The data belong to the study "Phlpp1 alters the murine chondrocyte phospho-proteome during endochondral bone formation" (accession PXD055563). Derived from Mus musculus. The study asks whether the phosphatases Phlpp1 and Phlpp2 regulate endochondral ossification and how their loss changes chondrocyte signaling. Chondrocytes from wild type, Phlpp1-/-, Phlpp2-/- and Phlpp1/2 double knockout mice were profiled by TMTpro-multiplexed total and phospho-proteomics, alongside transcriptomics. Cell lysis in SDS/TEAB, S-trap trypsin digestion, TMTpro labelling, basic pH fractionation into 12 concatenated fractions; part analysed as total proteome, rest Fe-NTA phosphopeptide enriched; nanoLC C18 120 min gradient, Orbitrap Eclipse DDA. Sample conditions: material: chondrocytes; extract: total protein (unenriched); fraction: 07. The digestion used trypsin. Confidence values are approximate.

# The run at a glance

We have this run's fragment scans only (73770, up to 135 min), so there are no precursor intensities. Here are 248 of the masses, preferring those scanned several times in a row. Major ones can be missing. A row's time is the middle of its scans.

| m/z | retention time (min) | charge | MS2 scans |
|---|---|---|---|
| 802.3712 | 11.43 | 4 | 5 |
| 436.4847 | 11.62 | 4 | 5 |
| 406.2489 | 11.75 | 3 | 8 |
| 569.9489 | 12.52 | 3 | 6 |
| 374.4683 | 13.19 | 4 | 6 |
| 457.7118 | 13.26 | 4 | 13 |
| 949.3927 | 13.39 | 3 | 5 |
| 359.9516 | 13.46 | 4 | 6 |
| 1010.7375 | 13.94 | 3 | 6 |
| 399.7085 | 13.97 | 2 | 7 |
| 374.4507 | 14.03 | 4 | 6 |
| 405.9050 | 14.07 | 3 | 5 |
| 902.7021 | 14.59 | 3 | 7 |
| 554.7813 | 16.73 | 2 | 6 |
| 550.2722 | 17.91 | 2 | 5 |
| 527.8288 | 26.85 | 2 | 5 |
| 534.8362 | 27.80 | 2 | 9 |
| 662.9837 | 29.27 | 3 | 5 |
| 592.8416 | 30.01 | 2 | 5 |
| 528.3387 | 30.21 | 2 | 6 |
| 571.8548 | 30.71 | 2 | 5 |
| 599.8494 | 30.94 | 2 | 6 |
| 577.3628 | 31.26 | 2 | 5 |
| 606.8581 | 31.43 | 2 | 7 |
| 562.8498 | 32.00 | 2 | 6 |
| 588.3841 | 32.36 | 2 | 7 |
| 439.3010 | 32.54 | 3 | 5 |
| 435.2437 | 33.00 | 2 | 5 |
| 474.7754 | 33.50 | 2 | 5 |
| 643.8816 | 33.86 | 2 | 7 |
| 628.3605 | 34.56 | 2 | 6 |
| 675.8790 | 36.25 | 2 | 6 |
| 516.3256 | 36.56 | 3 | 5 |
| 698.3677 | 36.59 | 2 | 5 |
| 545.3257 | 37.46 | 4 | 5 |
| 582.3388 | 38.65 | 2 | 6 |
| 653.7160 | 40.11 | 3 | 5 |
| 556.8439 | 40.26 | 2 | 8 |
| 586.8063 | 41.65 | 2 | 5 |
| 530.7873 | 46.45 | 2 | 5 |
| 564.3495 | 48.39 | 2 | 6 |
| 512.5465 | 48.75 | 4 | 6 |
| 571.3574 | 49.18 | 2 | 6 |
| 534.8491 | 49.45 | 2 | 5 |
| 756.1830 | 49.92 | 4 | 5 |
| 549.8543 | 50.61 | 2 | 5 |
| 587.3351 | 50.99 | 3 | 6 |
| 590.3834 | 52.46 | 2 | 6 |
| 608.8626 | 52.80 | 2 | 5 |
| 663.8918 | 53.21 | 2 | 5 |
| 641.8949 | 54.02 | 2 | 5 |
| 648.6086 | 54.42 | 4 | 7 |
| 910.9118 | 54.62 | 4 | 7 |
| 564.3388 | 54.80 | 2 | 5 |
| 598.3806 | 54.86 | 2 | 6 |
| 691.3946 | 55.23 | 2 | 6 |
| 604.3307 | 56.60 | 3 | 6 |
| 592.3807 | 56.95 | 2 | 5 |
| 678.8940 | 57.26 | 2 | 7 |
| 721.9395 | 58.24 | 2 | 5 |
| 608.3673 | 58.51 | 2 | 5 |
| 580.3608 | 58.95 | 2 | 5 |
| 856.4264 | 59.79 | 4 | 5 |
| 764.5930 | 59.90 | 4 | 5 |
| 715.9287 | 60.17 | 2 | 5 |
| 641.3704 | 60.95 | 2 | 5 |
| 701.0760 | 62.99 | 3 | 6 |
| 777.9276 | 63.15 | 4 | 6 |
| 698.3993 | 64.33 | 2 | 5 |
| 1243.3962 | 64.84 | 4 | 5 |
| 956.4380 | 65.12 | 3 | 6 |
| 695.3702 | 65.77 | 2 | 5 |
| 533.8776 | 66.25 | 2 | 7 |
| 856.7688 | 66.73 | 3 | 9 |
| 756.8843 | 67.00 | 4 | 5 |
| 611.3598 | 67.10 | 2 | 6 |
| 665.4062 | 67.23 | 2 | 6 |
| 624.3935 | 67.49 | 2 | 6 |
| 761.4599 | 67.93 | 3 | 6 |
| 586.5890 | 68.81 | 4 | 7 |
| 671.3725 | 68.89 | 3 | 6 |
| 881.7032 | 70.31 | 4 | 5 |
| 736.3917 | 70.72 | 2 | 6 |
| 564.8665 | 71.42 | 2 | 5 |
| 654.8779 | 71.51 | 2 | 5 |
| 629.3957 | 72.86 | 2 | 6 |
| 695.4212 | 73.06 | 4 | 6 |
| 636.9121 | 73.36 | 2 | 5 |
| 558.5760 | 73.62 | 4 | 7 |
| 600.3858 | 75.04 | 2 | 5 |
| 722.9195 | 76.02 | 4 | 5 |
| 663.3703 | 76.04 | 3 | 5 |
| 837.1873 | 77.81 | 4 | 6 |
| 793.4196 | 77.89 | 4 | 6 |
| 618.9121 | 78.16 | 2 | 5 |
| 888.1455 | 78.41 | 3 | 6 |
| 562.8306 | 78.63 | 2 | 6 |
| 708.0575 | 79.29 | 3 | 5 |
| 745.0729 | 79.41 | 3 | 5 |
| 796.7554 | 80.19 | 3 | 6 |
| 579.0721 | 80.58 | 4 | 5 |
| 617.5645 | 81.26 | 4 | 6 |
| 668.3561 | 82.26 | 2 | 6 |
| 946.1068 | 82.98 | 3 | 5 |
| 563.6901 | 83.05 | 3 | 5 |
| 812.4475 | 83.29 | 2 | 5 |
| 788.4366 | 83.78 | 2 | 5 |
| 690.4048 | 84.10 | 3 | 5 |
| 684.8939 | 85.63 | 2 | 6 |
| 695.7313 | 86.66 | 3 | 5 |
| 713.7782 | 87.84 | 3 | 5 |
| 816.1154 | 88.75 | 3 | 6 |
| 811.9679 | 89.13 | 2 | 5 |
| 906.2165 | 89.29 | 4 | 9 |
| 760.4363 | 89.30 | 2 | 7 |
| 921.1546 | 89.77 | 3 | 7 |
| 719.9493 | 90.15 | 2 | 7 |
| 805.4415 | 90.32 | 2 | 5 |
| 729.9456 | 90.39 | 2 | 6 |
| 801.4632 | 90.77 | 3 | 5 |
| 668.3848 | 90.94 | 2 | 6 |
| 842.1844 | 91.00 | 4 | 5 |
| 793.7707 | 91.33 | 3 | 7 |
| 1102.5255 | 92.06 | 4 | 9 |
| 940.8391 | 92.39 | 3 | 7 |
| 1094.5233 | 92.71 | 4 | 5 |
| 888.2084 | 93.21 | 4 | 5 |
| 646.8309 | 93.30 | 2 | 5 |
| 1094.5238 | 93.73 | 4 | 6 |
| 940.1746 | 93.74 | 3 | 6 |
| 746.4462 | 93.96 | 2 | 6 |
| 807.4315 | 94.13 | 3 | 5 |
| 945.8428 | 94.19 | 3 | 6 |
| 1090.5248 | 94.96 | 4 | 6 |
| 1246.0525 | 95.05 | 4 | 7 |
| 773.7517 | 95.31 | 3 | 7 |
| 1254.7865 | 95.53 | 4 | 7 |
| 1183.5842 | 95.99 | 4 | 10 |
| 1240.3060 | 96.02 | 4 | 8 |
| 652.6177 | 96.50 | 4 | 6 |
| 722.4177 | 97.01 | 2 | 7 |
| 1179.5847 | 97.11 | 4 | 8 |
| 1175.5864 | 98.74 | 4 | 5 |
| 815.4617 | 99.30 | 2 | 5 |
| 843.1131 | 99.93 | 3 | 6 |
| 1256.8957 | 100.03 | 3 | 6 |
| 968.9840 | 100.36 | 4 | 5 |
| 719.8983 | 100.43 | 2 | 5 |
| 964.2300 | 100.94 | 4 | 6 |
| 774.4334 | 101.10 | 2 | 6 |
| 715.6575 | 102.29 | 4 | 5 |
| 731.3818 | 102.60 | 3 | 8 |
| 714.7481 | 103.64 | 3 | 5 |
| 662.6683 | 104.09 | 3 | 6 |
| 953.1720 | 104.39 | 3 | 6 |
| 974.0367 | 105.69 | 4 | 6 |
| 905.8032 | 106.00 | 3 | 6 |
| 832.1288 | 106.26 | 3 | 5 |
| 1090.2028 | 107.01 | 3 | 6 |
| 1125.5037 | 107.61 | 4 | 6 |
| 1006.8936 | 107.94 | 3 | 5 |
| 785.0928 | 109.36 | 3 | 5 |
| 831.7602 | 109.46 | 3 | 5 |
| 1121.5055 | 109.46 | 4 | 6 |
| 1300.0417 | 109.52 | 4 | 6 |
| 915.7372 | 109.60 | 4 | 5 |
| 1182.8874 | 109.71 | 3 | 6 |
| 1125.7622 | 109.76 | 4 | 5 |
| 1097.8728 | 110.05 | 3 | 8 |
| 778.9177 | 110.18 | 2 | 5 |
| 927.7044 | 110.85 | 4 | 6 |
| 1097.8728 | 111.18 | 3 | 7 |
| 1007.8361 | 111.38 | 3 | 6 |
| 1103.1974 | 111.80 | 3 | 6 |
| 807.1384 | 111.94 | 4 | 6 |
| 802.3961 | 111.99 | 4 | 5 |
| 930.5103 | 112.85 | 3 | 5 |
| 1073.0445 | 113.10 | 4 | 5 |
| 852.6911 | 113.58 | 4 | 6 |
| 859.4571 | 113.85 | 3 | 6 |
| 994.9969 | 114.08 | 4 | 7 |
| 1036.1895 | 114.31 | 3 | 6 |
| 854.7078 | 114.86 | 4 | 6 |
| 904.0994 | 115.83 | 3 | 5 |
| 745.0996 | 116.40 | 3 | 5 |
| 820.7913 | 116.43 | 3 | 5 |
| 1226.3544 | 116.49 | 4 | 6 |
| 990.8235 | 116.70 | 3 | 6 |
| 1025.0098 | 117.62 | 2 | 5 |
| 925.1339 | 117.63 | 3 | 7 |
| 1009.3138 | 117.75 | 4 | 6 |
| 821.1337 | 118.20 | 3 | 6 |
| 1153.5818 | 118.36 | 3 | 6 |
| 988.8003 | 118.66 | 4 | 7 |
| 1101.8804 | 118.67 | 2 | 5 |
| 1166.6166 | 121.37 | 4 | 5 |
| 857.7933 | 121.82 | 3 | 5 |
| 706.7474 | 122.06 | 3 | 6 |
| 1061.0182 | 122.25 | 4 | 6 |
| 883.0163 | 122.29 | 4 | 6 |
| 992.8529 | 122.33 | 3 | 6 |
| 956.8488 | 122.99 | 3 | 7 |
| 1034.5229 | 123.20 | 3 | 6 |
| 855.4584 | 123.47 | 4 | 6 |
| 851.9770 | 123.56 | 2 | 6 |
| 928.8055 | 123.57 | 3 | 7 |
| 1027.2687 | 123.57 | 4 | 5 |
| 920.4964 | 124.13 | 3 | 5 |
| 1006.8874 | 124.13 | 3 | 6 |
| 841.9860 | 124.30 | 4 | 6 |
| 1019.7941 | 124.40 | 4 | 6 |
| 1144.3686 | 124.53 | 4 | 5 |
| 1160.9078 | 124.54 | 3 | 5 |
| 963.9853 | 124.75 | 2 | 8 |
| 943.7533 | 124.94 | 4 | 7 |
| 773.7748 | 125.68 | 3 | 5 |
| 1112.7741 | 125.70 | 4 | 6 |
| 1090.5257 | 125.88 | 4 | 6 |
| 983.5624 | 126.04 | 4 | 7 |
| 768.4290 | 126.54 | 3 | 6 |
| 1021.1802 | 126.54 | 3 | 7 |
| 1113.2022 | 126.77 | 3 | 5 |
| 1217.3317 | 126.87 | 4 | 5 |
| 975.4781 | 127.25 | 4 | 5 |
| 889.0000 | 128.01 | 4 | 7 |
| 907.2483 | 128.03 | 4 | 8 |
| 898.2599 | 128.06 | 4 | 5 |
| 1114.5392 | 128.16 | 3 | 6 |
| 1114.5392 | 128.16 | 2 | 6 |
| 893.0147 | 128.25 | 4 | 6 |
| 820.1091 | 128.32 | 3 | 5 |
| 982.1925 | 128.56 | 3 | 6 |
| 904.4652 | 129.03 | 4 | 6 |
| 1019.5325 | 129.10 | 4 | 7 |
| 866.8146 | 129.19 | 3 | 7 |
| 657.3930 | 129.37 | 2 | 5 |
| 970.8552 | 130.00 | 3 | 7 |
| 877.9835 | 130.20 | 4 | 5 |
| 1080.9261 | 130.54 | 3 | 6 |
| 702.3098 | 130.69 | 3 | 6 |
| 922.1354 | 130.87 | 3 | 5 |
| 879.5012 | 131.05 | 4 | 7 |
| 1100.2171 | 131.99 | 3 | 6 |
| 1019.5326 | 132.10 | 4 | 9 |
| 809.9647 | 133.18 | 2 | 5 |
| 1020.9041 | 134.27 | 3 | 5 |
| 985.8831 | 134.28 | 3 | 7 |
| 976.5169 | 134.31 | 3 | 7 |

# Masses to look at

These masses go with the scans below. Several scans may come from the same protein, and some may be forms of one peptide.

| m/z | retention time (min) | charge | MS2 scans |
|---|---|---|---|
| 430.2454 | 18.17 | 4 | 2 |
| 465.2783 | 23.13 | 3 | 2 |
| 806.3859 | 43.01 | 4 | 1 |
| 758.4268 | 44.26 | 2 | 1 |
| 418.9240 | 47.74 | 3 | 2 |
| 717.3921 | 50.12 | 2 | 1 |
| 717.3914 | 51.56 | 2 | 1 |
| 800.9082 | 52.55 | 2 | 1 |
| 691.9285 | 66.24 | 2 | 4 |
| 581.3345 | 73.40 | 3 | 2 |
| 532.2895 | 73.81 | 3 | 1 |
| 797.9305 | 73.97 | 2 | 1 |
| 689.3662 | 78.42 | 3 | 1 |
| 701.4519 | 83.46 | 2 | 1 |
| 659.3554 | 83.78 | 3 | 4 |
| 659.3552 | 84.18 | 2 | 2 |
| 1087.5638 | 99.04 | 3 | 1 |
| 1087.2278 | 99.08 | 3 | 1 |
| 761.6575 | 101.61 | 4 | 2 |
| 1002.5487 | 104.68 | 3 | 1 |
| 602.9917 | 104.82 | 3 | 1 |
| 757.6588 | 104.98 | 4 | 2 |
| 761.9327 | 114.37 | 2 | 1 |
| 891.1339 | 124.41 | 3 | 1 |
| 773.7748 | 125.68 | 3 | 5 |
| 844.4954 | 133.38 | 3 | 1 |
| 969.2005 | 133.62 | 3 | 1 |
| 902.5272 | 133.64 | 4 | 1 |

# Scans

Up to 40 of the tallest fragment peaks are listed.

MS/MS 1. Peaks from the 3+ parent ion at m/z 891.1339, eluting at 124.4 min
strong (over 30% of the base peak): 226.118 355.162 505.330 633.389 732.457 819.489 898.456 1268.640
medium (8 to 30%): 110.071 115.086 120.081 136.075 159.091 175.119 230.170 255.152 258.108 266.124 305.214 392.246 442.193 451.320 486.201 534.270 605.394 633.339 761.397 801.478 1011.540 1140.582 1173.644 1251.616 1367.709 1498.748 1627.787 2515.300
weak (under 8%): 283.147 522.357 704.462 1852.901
Annotated peaks: 110.071 immonium H, 175.119 y1, 226.118 internal PQ, 258.108 internal QE, 266.124 internal HQ, 305.214 whole tag, 355.162 internal PQE, 392.246 b1, 442.193 internal SPQE, 486.201 internal PQEM, 505.330 b2, 534.270 y4, 605.394 a3, 633.339 y5, 633.389 b3, 704.462 a4, 732.457 b4, 761.397 y6, 801.478 b5-H2O, 819.489 b5, 898.456 y7, 1011.540 y8, 1140.582 y9, 1173.644 b8, 1251.616 y10-NH3, 1268.640 y10, 1367.709 y11, 1498.748 y12, 1627.787 y13, 1852.901 y15
Possible identities:
#1 [TMTpro]-SLQVSPQEMVQEIHQVLMDR | 99%

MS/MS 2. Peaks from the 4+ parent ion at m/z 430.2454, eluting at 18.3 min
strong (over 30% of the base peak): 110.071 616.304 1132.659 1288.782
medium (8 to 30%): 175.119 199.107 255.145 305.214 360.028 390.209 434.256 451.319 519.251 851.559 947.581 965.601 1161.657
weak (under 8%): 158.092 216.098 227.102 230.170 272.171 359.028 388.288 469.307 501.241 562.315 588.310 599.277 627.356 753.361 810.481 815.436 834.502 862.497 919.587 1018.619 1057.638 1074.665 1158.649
Annotated peaks: 110.071 immonium H, 158.092 y1-NH3, 175.119 y1, 199.107 internal PE-CO, 216.098 internal SQ, 227.102 internal PE, 305.214 whole tag, 390.209 y3, 501.241 y4-H2O, 519.251 y4, 599.277 y5-NH3, 616.304 y5, 753.361 y6, 851.559 b2, 965.601 b3
Possible identities:
#1 [TMTpro]-K[TMTpro]NNHPESQR | 99%

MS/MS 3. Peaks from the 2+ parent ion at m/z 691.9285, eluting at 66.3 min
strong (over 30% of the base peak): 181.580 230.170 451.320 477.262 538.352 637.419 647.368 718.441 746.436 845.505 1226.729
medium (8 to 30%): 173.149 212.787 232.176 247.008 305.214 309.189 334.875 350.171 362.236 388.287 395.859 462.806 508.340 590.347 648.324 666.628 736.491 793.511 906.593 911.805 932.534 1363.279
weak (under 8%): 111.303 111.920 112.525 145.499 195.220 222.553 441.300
Annotated peaks: 305.214 whole tag, 362.236 b1, 451.320 y1, 477.262 b2, 538.352 y2, 590.347 b3, 637.419 y3, 647.368 b4, 718.441 a5, 736.491 y4, 746.436 b5, 793.511 y5, 845.505 b6, 906.593 y6, 932.534 b7
Possible identities:
#1 [TMTpro]-GDLGVVSK[TMTpro] | 99%

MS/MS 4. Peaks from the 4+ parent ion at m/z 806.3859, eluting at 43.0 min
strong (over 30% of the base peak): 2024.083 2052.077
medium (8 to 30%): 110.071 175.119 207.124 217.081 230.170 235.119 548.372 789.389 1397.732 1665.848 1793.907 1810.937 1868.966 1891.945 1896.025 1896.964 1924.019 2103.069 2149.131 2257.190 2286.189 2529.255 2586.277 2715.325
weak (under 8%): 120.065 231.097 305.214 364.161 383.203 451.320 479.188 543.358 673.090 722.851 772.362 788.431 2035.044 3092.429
Annotated peaks: 110.071 immonium H, 120.065 y1, 207.124 internal PH-CO, 217.081 internal SE, 231.097 y2-H2O, 235.119 internal PH, 305.214 whole tag, 364.161 internal PHE, 479.188 internal PHEN[Deamidated], 543.358 b2-NH3, 1397.732 b9, 1665.848 b11-NH3, 1793.907 b12-NH3, 1810.937 b12, 1896.025 a13, 1924.019 b13, 2024.083 a14, 2035.044 b14-NH3, 2052.077 b14, 2149.131 b15, 2286.189 b16
Possible identities:
#1 [TMTpro]-VRPPQEEQEREQLQPHEN[Deamidated]GEGNSET | 70%
#2 [TMTpro]-VRPPQEEQEREQLQPHENGEGN[Deamidated]SET | 15%
#3 other | 15%

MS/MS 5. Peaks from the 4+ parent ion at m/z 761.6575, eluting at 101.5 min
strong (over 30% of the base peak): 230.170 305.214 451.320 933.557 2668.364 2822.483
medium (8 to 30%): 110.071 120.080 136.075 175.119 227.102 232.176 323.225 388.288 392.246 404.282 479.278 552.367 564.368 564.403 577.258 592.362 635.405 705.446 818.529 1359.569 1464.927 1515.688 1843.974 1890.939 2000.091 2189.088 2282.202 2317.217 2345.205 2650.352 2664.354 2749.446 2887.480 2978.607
Annotated peaks: 305.214 whole tag, 392.246 b1, 451.320 y1, 479.278 b2, 552.367 y2, 564.368 a3, 592.362 b3, 635.405 y3-CH4SO, 705.446 b4, 818.529 b5, 933.557 b6, 1464.927 b8, 1515.688 y10-CH4SO, 2000.091 b12, 2317.217 a15, 2345.205 b15
Possible identities:
#1 [TMTpro]-SSILLDVK[TMTpro]PWDDETDM[Oxidation]TK[TMTpro], carrying a sodium ion in place of a proton (+21.982 Da) at an undetermined site | 85%
#2 other | 15%

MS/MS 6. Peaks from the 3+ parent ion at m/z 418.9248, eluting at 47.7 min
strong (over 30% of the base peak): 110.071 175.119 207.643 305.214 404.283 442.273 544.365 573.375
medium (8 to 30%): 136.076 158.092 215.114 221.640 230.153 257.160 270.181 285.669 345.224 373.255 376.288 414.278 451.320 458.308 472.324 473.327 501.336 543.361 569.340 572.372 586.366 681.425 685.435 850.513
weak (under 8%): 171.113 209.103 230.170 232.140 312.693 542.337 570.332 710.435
Annotated peaks: 110.071 immonium H, 158.092 y1-NH3, 171.113 internal LG, 175.119 y1, 215.114 y2-NH3, 221.640 b1++, 232.140 y2, 285.669 b2++, 305.214 whole tag, 345.224 y3, 414.278 a1, 442.273 b1, 458.308 y4, 542.337 a2, 569.340 y5-NH3, 570.332 b2, 586.366 y5, 685.435 y6
Possible identities:
#1 [TMTpro]-HQVQLLGR | 99%
Probably co-isolated: [TMTpro]-VPAHAVVVR, 3+, precursor 417.93. Ions: 373.255 y3, 472.324 y4, 501.336 b2, 543.361 y5, 572.372 b3

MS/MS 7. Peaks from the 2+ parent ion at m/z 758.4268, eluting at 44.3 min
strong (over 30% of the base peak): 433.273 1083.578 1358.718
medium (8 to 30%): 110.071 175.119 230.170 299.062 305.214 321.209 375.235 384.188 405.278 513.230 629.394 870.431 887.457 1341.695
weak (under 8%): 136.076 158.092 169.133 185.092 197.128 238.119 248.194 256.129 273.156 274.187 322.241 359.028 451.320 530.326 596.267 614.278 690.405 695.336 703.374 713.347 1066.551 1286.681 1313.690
Annotated peaks: 158.092 y1-NH3, 169.133 internal PV-CO, 175.119 y1, 185.092 internal PS, 197.128 internal PV, 238.119 internal PSA-H2O, 256.129 internal PSA, 274.187 y2, 305.214 whole tag, 375.235 y3, 384.188 internal PSAQ, 405.278 a1, 433.273 b1, 513.230 internal PSAQE, 530.326 b2, 614.278 internal PSAQET, 629.394 b3, 703.374 y6, 870.431 y8-NH3, 887.457 y8, 1066.551 y10-NH3, 1083.578 y10
Possible identities:
#1 [TMTpro]-QPVPSAQETVR | 99%

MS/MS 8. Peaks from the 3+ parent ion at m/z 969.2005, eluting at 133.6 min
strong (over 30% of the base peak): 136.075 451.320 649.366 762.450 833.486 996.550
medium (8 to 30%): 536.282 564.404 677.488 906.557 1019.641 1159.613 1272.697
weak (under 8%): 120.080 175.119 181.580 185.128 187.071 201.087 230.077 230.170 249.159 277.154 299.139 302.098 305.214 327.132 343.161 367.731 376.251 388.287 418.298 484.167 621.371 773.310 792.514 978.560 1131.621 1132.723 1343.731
Annotated peaks: 136.075 immonium Y, 185.128 internal IA, 187.071 internal GE, 201.087 internal AE, 230.077 internal ND, 249.159 internal YI-CO, 277.154 internal YI, 299.139 internal YY-CO, 302.098 internal EDG, 305.214 whole tag, 327.132 internal YY, 343.161 internal IND, 376.251 b1, 451.320 y1, 536.282 b2, 564.404 y2, 621.371 a3, 649.366 b3, 677.488 y3, 762.450 b4, 792.514 y4, 833.486 b5, 906.557 y5, 996.550 b6, 1019.641 y6, 1131.621 a7, 1132.723 y7, 1159.613 b7, 1272.697 b8, 1343.731 b9
Possible identities:
#1 [TMTpro]-AC[Carbamidomethyl]IIAYYIAEDGEIINDILK[TMTpro] | 99%

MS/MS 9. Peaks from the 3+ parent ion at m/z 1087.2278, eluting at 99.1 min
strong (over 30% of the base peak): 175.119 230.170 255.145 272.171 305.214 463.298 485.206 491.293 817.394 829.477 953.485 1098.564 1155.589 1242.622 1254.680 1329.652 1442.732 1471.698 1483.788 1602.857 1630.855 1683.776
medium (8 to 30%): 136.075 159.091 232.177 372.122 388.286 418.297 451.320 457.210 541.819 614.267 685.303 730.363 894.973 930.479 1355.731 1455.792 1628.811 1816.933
Annotated peaks: 159.091 immonium W, 175.119 y1, 255.145 y2-NH3, 272.171 y2, 305.214 whole tag, 541.819 b4++, 730.363 y6, 817.394 y7, 930.479 y8, 1098.564 y10, 1155.589 y11, 1242.622 y12, 1254.680 b6, 1329.652 y13, 1355.731 b7, 1442.732 y14, 1455.792 a8, 1483.788 b8, 1602.857 a9, 1628.811 y15, 1630.855 b9, 1816.933 b10
Possible identities:
#1 [TMTpro]-SEK[TMTpro]EGDTQFWLSSGPALSGSWQPR selected as M+1 | 99%

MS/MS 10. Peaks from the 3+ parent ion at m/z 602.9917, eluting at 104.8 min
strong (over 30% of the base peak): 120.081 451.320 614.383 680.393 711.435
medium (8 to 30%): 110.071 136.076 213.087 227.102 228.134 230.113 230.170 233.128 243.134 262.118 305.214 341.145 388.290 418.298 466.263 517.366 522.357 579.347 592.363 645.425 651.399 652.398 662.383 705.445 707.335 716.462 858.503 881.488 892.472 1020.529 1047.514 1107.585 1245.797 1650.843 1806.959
Annotated peaks: 120.081 immonium F, 136.076 immonium Y, 228.134 internal NI, 243.134 internal IE, 262.118 internal FN, 305.214 whole tag, 451.320 y1, 614.383 y2, 707.335 b7, 711.435 y3, 858.503 y4, 1806.959 precursor
Possible identities:
#1 SSASFNIIEFPYK[TMTpro] | 90%

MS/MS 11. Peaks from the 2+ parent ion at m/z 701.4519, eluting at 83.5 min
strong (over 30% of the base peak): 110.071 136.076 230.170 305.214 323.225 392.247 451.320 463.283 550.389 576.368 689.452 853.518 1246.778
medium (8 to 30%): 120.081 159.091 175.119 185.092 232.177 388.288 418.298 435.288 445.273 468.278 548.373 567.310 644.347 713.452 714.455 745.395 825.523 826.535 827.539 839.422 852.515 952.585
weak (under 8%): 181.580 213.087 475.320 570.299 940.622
Annotated peaks: 136.076 immonium Y, 305.214 whole tag, 392.247 b1, 435.288 a2, 445.273 b2-H2O, 451.320 y1, 463.283 b2, 548.373 a3, 550.389 y2, 576.368 b3, 689.452 b4, 713.452 y3, 826.535 y4, 852.515 b5
Possible identities:
#1 [TMTpro]-SAILYVK[TMTpro] | 99%

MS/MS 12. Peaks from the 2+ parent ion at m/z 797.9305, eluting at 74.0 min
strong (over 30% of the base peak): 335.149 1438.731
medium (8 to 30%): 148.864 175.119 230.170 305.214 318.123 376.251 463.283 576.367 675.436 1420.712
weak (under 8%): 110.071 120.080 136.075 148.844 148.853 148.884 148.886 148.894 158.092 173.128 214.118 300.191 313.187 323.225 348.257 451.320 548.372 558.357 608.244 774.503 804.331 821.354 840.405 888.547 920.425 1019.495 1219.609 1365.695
Annotated peaks: 158.092 y1-NH3, 175.119 y1, 214.118 internal VN, 300.191 internal SLV, 305.214 whole tag, 313.187 internal VVN, 318.123 y2-NH3, 335.149 y2, 348.257 a1, 376.251 b1, 463.283 b2, 548.372 a3, 558.357 b3-H2O, 576.367 b3, 608.244 y5, 675.436 b4, 774.503 b5, 804.331 y7-NH3, 821.354 y7, 888.547 b6, 920.425 y8, 1019.495 y9, 1219.609 y11
Possible identities:
#1 [TMTpro]-ASLVVNVASDC[Carbamidomethyl]R | 99%

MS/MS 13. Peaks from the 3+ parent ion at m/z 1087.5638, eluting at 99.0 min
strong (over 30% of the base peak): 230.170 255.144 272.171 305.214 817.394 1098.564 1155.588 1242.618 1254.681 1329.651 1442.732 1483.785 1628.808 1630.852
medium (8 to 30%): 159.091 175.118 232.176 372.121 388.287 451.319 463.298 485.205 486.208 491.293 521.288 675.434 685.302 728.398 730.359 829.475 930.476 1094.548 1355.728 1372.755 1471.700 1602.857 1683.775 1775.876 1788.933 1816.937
Annotated peaks: 159.091 immonium W, 175.118 y1, 255.144 y2-NH3, 272.171 y2, 305.214 whole tag, 521.288 b2, 730.359 y6, 817.394 y7, 930.476 y8, 1098.564 y10, 1155.588 y11, 1242.618 y12, 1254.681 b6, 1329.651 y13, 1355.728 b7, 1442.732 y14, 1483.785 b8, 1602.857 a9, 1628.808 y15, 1630.852 b9, 1775.876 y16, 1788.933 a10, 1816.937 b10
Possible identities:
#1 [TMTpro]-SEK[TMTpro]EGDTQFWLSSGPALSGSWQPR selected as M+2 | 99%

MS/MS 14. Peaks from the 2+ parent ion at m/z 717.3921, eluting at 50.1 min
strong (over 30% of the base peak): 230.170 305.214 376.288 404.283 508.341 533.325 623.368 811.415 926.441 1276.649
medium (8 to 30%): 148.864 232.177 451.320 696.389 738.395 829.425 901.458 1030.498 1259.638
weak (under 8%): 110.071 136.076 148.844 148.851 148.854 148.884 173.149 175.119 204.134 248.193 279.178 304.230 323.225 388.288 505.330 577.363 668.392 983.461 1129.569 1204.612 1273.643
Annotated peaks: 136.076 immonium Y, 305.214 whole tag, 376.288 a1, 404.283 b1, 451.320 y1, 505.330 a2, 508.341 y2, 533.325 b2, 623.368 y3, 668.392 a3, 696.389 b3, 738.395 y4, 811.415 b4, 901.458 y5, 926.441 b5, 983.461 b6, 1030.498 y6
Possible identities:
#1 [TMTpro]-VEYDN[Deamidated]GK[TMTpro] | 99%

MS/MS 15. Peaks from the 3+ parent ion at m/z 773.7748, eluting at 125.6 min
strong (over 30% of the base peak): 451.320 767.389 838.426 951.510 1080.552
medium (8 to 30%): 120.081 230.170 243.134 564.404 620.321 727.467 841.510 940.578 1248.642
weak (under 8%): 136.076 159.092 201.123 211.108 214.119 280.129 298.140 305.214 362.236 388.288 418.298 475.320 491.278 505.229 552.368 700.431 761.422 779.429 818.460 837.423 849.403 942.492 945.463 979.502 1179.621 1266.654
Annotated peaks: 120.081 immonium F, 136.076 immonium Y, 201.123 internal SI, 214.119 internal VN, 243.134 internal LE, 305.214 whole tag, 362.236 b1, 451.320 y1, 491.278 b2, 564.404 y2, 620.321 b3, 727.467 y3, 767.389 b4, 838.426 b5, 841.510 y4, 940.578 y5, 951.510 b6, 1080.552 b7, 1179.621 b8, 1248.642 b9-H2O, 1266.654 b9
Possible identities:
#1 [TMTpro]-GEEFALEVSIVNYLK[TMTpro] | 99%

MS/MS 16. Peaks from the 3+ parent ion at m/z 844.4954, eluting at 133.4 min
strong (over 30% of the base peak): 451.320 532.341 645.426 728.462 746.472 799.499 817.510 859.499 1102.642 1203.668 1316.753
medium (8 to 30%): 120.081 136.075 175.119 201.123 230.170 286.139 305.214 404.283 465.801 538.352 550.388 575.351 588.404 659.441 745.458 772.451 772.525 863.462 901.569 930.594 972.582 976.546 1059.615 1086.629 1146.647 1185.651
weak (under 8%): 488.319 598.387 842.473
Annotated peaks: 175.119 y1, 201.123 internal SI, 286.139 internal IGD, 305.214 whole tag, 404.283 b1, 488.319 y4, 532.341 b2, 575.351 y5, 645.426 b3, 728.462 b4-H2O, 745.458 y7, 746.472 b4, 799.499 b5-H2O, 817.510 b5, 842.473 y8-NH3, 859.499 y8, 930.594 b6, 972.582 y9, 1059.615 y10, 1102.642 b8, 1146.647 y11, 1185.651 y12-H2O, 1203.668 y12, 1316.753 y13
Possible identities:
#1 [TMTpro]-VQITAIGDILGSSINGLSSLIR | 99%
Probably co-isolated: [TMTpro]-GLLALEGELTPILVQMVK[TMTpro], 3+, precursor 844.85. Ions: 451.320 y1, 550.388 y2, 588.404 b3, 659.441 b4, 772.525 b5, 901.569 b6

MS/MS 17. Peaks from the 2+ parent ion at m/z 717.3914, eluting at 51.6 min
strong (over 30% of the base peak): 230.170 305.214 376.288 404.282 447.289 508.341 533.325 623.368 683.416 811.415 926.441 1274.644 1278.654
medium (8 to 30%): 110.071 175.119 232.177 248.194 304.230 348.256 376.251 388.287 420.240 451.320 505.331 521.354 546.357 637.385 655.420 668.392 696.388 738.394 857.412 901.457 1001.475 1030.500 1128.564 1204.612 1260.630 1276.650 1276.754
Same precursor as scan 14. Shared peaks include scan 14's b4, b5, y1, y2, y3, y4, y5 and y6.
Annotated peaks: 305.214 whole tag, 376.288 a1, 404.282 b1, 451.320 y1, 505.331 a2, 508.341 y2, 533.325 b2, 623.368 y3, 668.392 a3, 696.388 b3, 738.394 y4, 811.415 b4, 901.457 y5, 926.441 b5, 1030.500 y6
Possible identities:
#1 [TMTpro]-VEYDN[Deamidated]GK[TMTpro] | 99%

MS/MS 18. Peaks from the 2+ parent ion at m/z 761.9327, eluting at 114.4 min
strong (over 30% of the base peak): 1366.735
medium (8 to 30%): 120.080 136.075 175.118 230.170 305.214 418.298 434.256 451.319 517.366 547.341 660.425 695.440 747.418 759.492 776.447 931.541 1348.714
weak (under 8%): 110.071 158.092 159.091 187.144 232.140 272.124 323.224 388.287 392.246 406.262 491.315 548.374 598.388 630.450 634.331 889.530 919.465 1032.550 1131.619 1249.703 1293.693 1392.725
Annotated peaks: -
Possible identities: none found

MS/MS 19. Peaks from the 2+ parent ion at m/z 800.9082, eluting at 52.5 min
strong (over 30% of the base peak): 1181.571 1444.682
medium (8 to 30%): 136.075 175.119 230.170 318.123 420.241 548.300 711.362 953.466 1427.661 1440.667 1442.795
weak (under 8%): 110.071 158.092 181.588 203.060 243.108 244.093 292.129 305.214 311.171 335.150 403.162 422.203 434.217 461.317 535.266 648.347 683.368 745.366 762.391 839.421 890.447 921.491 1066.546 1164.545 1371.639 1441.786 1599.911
Annotated peaks: 136.075 immonium Y, 158.092 y1-NH3, 175.119 y1, 243.108 internal QN, 292.129 internal QY, 305.214 whole tag, 318.123 y2-NH3, 335.150 y2, 420.241 b1, 434.217 y3, 535.266 y4, 548.300 b2, 648.347 y5, 683.368 a3, 711.362 b3, 745.366 y6-NH3, 762.391 y6, 839.421 b4, 890.447 y7, 953.466 b5, 1066.546 b6, 1164.545 y9-NH3, 1181.571 y9
Possible identities:
#1 [TMTpro]-DQYQNITVC[Carbamidomethyl]R | 99%

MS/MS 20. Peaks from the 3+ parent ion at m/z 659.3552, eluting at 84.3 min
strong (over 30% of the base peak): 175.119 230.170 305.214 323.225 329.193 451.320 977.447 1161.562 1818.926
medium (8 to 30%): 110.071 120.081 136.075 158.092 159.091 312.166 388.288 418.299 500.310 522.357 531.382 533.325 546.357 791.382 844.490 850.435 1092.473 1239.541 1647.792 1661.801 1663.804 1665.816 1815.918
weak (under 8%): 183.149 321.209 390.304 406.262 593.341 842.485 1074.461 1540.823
Annotated peaks: 120.081 immonium F, 158.092 y1-NH3, 159.091 immonium W, 175.119 y1, 305.214 whole tag, 312.166 y3-NH3, 329.193 y3, 500.310 b3++, 593.341 b5++, 791.382 y6, 977.447 y8, 1074.461 y9-H2O, 1092.473 y9, 1239.541 y10
Possible identities:
#1 [TMTpro]-K[TMTpro]FN[Deamidated]GEFWEPGR | 99%

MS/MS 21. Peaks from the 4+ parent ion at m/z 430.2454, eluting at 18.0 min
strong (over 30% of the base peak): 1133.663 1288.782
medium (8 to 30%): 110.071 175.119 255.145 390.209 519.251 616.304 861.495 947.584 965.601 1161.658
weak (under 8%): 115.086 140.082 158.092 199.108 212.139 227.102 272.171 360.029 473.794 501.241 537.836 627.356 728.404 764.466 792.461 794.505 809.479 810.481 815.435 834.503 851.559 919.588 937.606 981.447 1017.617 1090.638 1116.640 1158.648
Same precursor as scan 2 and at about the same time. Shared peaks include scan 2's b2, b3, y1, y3, y4 and y5.
Annotated peaks: 110.071 immonium H, 158.092 y1-NH3, 175.119 y1, 390.209 y3, 501.241 y4-H2O, 519.251 y4, 616.304 y5, 851.559 b2, 937.606 a3, 947.584 b3-H2O, 965.601 b3, 981.447 y8
Possible identities:
#1 [TMTpro]-K[TMTpro]NNHPESQR | 99%

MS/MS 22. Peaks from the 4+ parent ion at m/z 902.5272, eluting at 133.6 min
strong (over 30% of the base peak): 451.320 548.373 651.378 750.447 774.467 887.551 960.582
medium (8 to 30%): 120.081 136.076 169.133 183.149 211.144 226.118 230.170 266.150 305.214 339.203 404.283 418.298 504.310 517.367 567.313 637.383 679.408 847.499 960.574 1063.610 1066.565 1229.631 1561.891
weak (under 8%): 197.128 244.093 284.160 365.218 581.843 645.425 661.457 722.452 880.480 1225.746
Annotated peaks: 305.214 whole tag, 339.203 internal IPQ, 418.298 b1, 451.320 y1, 517.367 b2, 548.373 y2, 567.313 internal PQLLD, 645.425 b3, 661.457 y3, 774.467 b4, 887.551 b5, 1225.746 b8
Possible identities:
#1 [TMTpro]-IVQEIPQLLDAAASPLIAEQEVLEALPK[TMTpro] | 90%

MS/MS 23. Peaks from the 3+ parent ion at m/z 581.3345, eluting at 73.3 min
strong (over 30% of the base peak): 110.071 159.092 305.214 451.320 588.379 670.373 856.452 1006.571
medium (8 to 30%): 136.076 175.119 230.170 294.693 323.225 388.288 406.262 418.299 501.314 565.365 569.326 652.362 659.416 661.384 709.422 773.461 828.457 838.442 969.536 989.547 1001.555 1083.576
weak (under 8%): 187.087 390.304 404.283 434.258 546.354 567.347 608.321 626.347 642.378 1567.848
Annotated peaks: 110.071 immonium H, 136.076 immonium Y, 159.092 immonium W, 294.693 y2++, 305.214 whole tag, 406.262 b1, 451.320 y1, 569.326 b2, 588.379 y2, 642.378 a3, 652.362 b3-H2O, 659.416 y3, 670.373 b3, 773.461 y4, 828.457 a4, 838.442 b4-H2O, 856.452 b4, 969.536 b5, 1083.576 b6
Possible identities:
#1 [TMTpro]-TYTWLNAHK[TMTpro] | 99%

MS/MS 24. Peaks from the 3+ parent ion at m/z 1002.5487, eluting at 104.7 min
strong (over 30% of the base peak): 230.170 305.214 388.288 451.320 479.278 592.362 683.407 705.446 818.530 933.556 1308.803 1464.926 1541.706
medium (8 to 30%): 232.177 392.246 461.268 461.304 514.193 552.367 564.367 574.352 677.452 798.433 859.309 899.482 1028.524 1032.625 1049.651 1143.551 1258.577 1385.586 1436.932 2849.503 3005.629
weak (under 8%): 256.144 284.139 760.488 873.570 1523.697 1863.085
Compared with scan 5, this peptide measures about 37.98 Da lighter. Recurring here: scan 5's b2, b3, b4, b5, b6, b8, y1 and y2.
Annotated peaks: 256.144 internal PW-CO, 284.139 internal PW, 305.214 whole tag, 392.246 b1, 451.320 y1, 461.268 b2-H2O, 479.278 b2, 514.193 internal PWDD, 552.367 y2, 564.367 a3, 574.352 b3-H2O, 592.362 b3, 677.452 a4, 683.407 y3, 705.446 b4, 760.488 internal LDVK[TMTpro], 798.433 y4, 818.530 b5, 899.482 y5, 933.556 b6, 1028.524 y6, 1032.625 b7, 1143.551 y7, 1258.577 y8, 1436.932 a8, 1464.926 b8, 1523.697 y10-H2O, 1541.706 y10, 1863.085 b11, 3005.629 precursor
Possible identities:
#1 [TMTpro]-SSILLDVK[TMTpro]PWDDETDMTK[TMTpro] | 99%

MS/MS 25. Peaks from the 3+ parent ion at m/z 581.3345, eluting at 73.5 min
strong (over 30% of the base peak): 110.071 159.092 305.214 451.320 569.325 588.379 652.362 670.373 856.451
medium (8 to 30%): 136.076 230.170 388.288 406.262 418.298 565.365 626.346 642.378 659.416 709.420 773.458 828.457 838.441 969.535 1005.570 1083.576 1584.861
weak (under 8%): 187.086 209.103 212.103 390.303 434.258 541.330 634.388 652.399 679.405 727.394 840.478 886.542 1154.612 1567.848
Same precursor as scan 23 and at about the same time. The peaks in common include scan 23's b3, b4, b5, b6, y1, y2, y3 and y4.
Annotated peaks: 110.071 immonium H, 136.076 immonium Y, 159.092 immonium W, 209.103 internal AH, 305.214 whole tag, 406.262 b1, 451.320 y1, 541.330 a2, 569.325 b2, 588.379 y2, 642.378 a3, 652.362 b3-H2O, 659.416 y3, 670.373 b3, 773.458 y4, 828.457 a4, 838.441 b4-H2O, 856.451 b4, 886.542 y5, 969.535 b5, 1083.576 b6, 1154.612 b7
Possible identities:
#1 [TMTpro]-TYTWLNAHK[TMTpro] | 99%

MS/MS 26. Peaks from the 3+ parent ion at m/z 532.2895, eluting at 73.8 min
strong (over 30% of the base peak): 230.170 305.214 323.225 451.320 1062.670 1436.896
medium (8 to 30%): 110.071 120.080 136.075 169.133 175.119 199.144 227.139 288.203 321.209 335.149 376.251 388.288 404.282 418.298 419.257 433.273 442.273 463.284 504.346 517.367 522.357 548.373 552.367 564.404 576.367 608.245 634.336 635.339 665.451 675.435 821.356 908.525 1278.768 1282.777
Same neutral mass as scan 12, at another charge and at about the same time. Shared peaks include scan 12's b1, b2, b3, b4, y1, y2, y5 and y7.
Annotated peaks: 175.119 y1, 305.214 whole tag, 335.149 y2, 376.251 b1, 463.284 b2, 548.373 a3, 576.367 b3, 608.245 y5, 675.435 b4, 821.356 y7
Possible identities:
#1 [TMTpro]-ASLVVNVASDC[Carbamidomethyl]R | 99%

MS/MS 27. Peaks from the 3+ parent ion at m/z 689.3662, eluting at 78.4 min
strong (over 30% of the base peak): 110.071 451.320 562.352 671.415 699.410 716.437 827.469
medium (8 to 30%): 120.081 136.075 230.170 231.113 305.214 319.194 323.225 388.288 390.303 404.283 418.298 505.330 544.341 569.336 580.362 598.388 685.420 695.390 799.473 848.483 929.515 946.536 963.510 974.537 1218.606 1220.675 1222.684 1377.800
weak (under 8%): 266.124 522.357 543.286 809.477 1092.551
Annotated peaks: 110.071 immonium H, 120.081 immonium F, 136.075 immonium Y, 266.124 internal HQ, 305.214 whole tag, 390.303 a1, 418.298 b1, 451.320 y1, 505.330 b2, 543.286 b7-H2O++, 544.341 b3-H2O, 562.352 b3, 598.388 y2, 671.415 a4, 685.420 y3, 699.410 b4, 799.473 a5, 827.469 b5, 848.483 y4, 946.536 a6, 963.510 y5, 974.537 b6, 1092.551 y6, 1218.606 b8
Possible identities:
#1 [TMTpro]-LSGHQFEDYSFK[TMTpro] | 99%

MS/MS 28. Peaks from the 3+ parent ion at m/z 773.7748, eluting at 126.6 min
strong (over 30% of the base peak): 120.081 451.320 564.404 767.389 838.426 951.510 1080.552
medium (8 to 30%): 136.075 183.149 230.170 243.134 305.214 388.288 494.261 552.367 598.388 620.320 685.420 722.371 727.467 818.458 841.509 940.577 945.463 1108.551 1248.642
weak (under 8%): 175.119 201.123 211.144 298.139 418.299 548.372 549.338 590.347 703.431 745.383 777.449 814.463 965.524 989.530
The same precursor as scan 15. Recurring here: scan 15's b5, b6, b7, y1, y2, y3, y4 and y5.
Annotated peaks: 120.081 immonium F, 136.075 immonium Y, 201.123 internal SI, 243.134 internal LE, 305.214 whole tag, 451.320 y1, 564.404 y2, 620.320 b3, 727.467 y3, 767.389 b4, 838.426 b5, 841.509 y4, 940.577 y5, 951.510 b6, 1080.552 b7, 1248.642 b9-H2O
Possible identities:
#1 [TMTpro]-GEEFALEVSIVNYLK[TMTpro] | 99%

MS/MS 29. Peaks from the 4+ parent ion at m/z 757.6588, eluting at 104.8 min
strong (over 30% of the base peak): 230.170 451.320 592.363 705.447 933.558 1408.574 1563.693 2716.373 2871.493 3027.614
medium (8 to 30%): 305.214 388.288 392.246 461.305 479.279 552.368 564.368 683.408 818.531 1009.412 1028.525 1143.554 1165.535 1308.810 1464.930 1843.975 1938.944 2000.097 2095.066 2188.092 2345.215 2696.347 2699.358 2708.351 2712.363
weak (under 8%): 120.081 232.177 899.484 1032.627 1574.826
Against scan 5, the neutral mass is about 15.99 Da lighter. Shared peaks include that scan's b4, b5, b6, b8, b12, b15, y1 and y2.
Annotated peaks: 305.214 whole tag, 392.246 b1, 451.320 y1, 479.279 b2, 552.368 y2, 564.368 a3, 592.363 b3, 683.408 y3, 705.447 b4, 818.531 b5, 899.484 y5, 933.558 b6, 1028.525 y6, 1032.627 b7, 1143.554 y7, 1464.930 b8, 1563.693 y10, 2000.097 b12, 2095.066 y12, 2345.215 b15, 3027.614 precursor
Possible identities:
#1 [TMTpro]-SSILLDVK[TMTpro]PWDDETDMTK[TMTpro], carrying a sodium ion in place of a proton (+21.982 Da) at an undetermined site | 90%

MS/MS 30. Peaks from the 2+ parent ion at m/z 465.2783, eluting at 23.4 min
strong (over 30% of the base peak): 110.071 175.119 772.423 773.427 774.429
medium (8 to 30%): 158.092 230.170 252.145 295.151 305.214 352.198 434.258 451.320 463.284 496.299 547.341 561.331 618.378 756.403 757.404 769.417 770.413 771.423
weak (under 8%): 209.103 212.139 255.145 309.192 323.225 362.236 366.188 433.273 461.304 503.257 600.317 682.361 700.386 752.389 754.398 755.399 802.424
Annotated peaks: -
Possible identities: not identified

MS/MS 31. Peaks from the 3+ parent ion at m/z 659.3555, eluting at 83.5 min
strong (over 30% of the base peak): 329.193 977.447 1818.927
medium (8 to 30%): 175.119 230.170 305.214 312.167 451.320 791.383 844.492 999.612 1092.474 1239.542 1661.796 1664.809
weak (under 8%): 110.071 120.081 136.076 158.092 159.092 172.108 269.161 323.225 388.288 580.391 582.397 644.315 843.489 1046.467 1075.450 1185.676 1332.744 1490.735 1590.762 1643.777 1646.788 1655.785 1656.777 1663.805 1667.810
The same precursor as scan 20. The peaks in common include that scan's y1, y3, y6, y8, y9 and y10.
Annotated peaks: 120.081 immonium F, 158.092 y1-NH3, 159.092 immonium W, 175.119 y1, 305.214 whole tag, 312.167 y3-NH3, 329.193 y3, 644.315 y5, 791.383 y6, 977.447 y8, 999.612 b3, 1075.450 y9-NH3, 1092.474 y9, 1185.676 b5, 1239.542 y10, 1332.744 b6
Possible identities:
#1 [TMTpro]-K[TMTpro]FN[Deamidated]GEFWEPGR | 99%

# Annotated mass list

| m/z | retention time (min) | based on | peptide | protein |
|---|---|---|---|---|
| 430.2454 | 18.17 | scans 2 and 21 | [TMTpro]-K[TMTpro]NNHPESQR | Cd109 |
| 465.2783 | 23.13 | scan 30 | unlabelled | - |
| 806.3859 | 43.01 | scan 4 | [TMTpro]-VRPPQEEQEREQLQPHEN[Deamidated]GEGNSET (uncertain) | Itgav |
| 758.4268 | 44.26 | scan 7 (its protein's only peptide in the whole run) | [TMTpro]-QPVPSAQETVR | Cpt1c (rests on one peptide) |
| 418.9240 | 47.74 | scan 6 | [TMTpro]-HQVQLLGR | Ddx23 |
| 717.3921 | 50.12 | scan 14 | [TMTpro]-VEYDN[Deamidated]GK[TMTpro] | Cd109 |
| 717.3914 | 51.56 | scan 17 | [TMTpro]-VEYDN[Deamidated]GK[TMTpro] | Cd109 |
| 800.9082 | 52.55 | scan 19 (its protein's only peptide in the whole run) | [TMTpro]-DQYQNITVC[Carbamidomethyl]R | Xrcc5 (rests on one peptide) |
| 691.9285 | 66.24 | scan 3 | [TMTpro]-GDLGVVSK[TMTpro] | Cd109 |
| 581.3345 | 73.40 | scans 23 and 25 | [TMTpro]-TYTWLNAHK[TMTpro] | Cd109 |
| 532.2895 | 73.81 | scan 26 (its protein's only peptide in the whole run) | [TMTpro]-ASLVVNVASDC[Carbamidomethyl]R | Gpx8 (rests on one peptide) |
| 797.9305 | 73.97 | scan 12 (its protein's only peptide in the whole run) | [TMTpro]-ASLVVNVASDC[Carbamidomethyl]R | Gpx8 (rests on one peptide) |
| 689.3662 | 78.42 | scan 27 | [TMTpro]-LSGHQFEDYSFK[TMTpro] | Igf2bp2 |
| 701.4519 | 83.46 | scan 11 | [TMTpro]-SAILYVK[TMTpro] | Itgav |
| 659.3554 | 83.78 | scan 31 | [TMTpro]-K[TMTpro]FN[Deamidated]GEFWEPGR | Cd109 |
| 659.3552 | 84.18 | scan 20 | [TMTpro]-K[TMTpro]FN[Deamidated]GEFWEPGR | Cd109 |
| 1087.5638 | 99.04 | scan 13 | [TMTpro]-SEK[TMTpro]EGDTQFWLSSGPALSGSWQPR selected as M+2 | Cd109 |
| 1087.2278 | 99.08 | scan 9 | [TMTpro]-SEK[TMTpro]EGDTQFWLSSGPALSGSWQPR selected as M+1 | Cd109 |
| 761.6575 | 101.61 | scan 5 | [TMTpro]-SSILLDVK[TMTpro]PWDDETDM[Oxidation]TK[TMTpro] and a sodium ion in place of a proton (+21.982 Da), position not fixed by the fragments | Eef1b |
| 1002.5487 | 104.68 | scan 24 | [TMTpro]-SSILLDVK[TMTpro]PWDDETDMTK[TMTpro] | Eef1b |
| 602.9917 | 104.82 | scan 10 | SSASFNIIEFPYK[TMTpro] | Itgav |
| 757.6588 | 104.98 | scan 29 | [TMTpro]-SSILLDVK[TMTpro]PWDDETDMTK[TMTpro] and a sodium ion in place of a proton (+21.982 Da), position not fixed by the fragments | Eef1b |
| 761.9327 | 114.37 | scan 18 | unlabelled | - |
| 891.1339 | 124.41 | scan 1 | [TMTpro]-SLQVSPQEMVQEIHQVLMDR | Cluh |
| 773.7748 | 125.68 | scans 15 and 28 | [TMTpro]-GEEFALEVSIVNYLK[TMTpro] | Cd109 |
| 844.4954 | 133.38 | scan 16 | [TMTpro]-VQITAIGDILGSSINGLSSLIR | Cd109 |
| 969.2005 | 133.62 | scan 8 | [TMTpro]-AC[Carbamidomethyl]IIAYYIAEDGEIINDILK[TMTpro] | Cd109 |
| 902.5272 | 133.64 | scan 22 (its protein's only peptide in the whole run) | [TMTpro]-IVQEIPQLLDAAASPLIAEQEVLEALPK[TMTpro] | Nceh1 (rests on one peptide) |

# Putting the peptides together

- Scans 2, 3, 8, 9, 13, 14, 15, 16, 17, 20, 21, 23, 25, 28 and 31: 9 peptides of CD109 antigen (Cd109, Q8R422). These scans cover residues 183-190, 402-410, 531-550, 763-777, 897-918, 1015-1034, 1117-1140 and 1340-1346 of its 1442 residues.
- Scans 4, 10 and 11: 3 peptides of Integrin alpha-V (Itgav, P43406). These scans cover residues 920-926, 948-960 and 1020-1044 of its 1044 residues.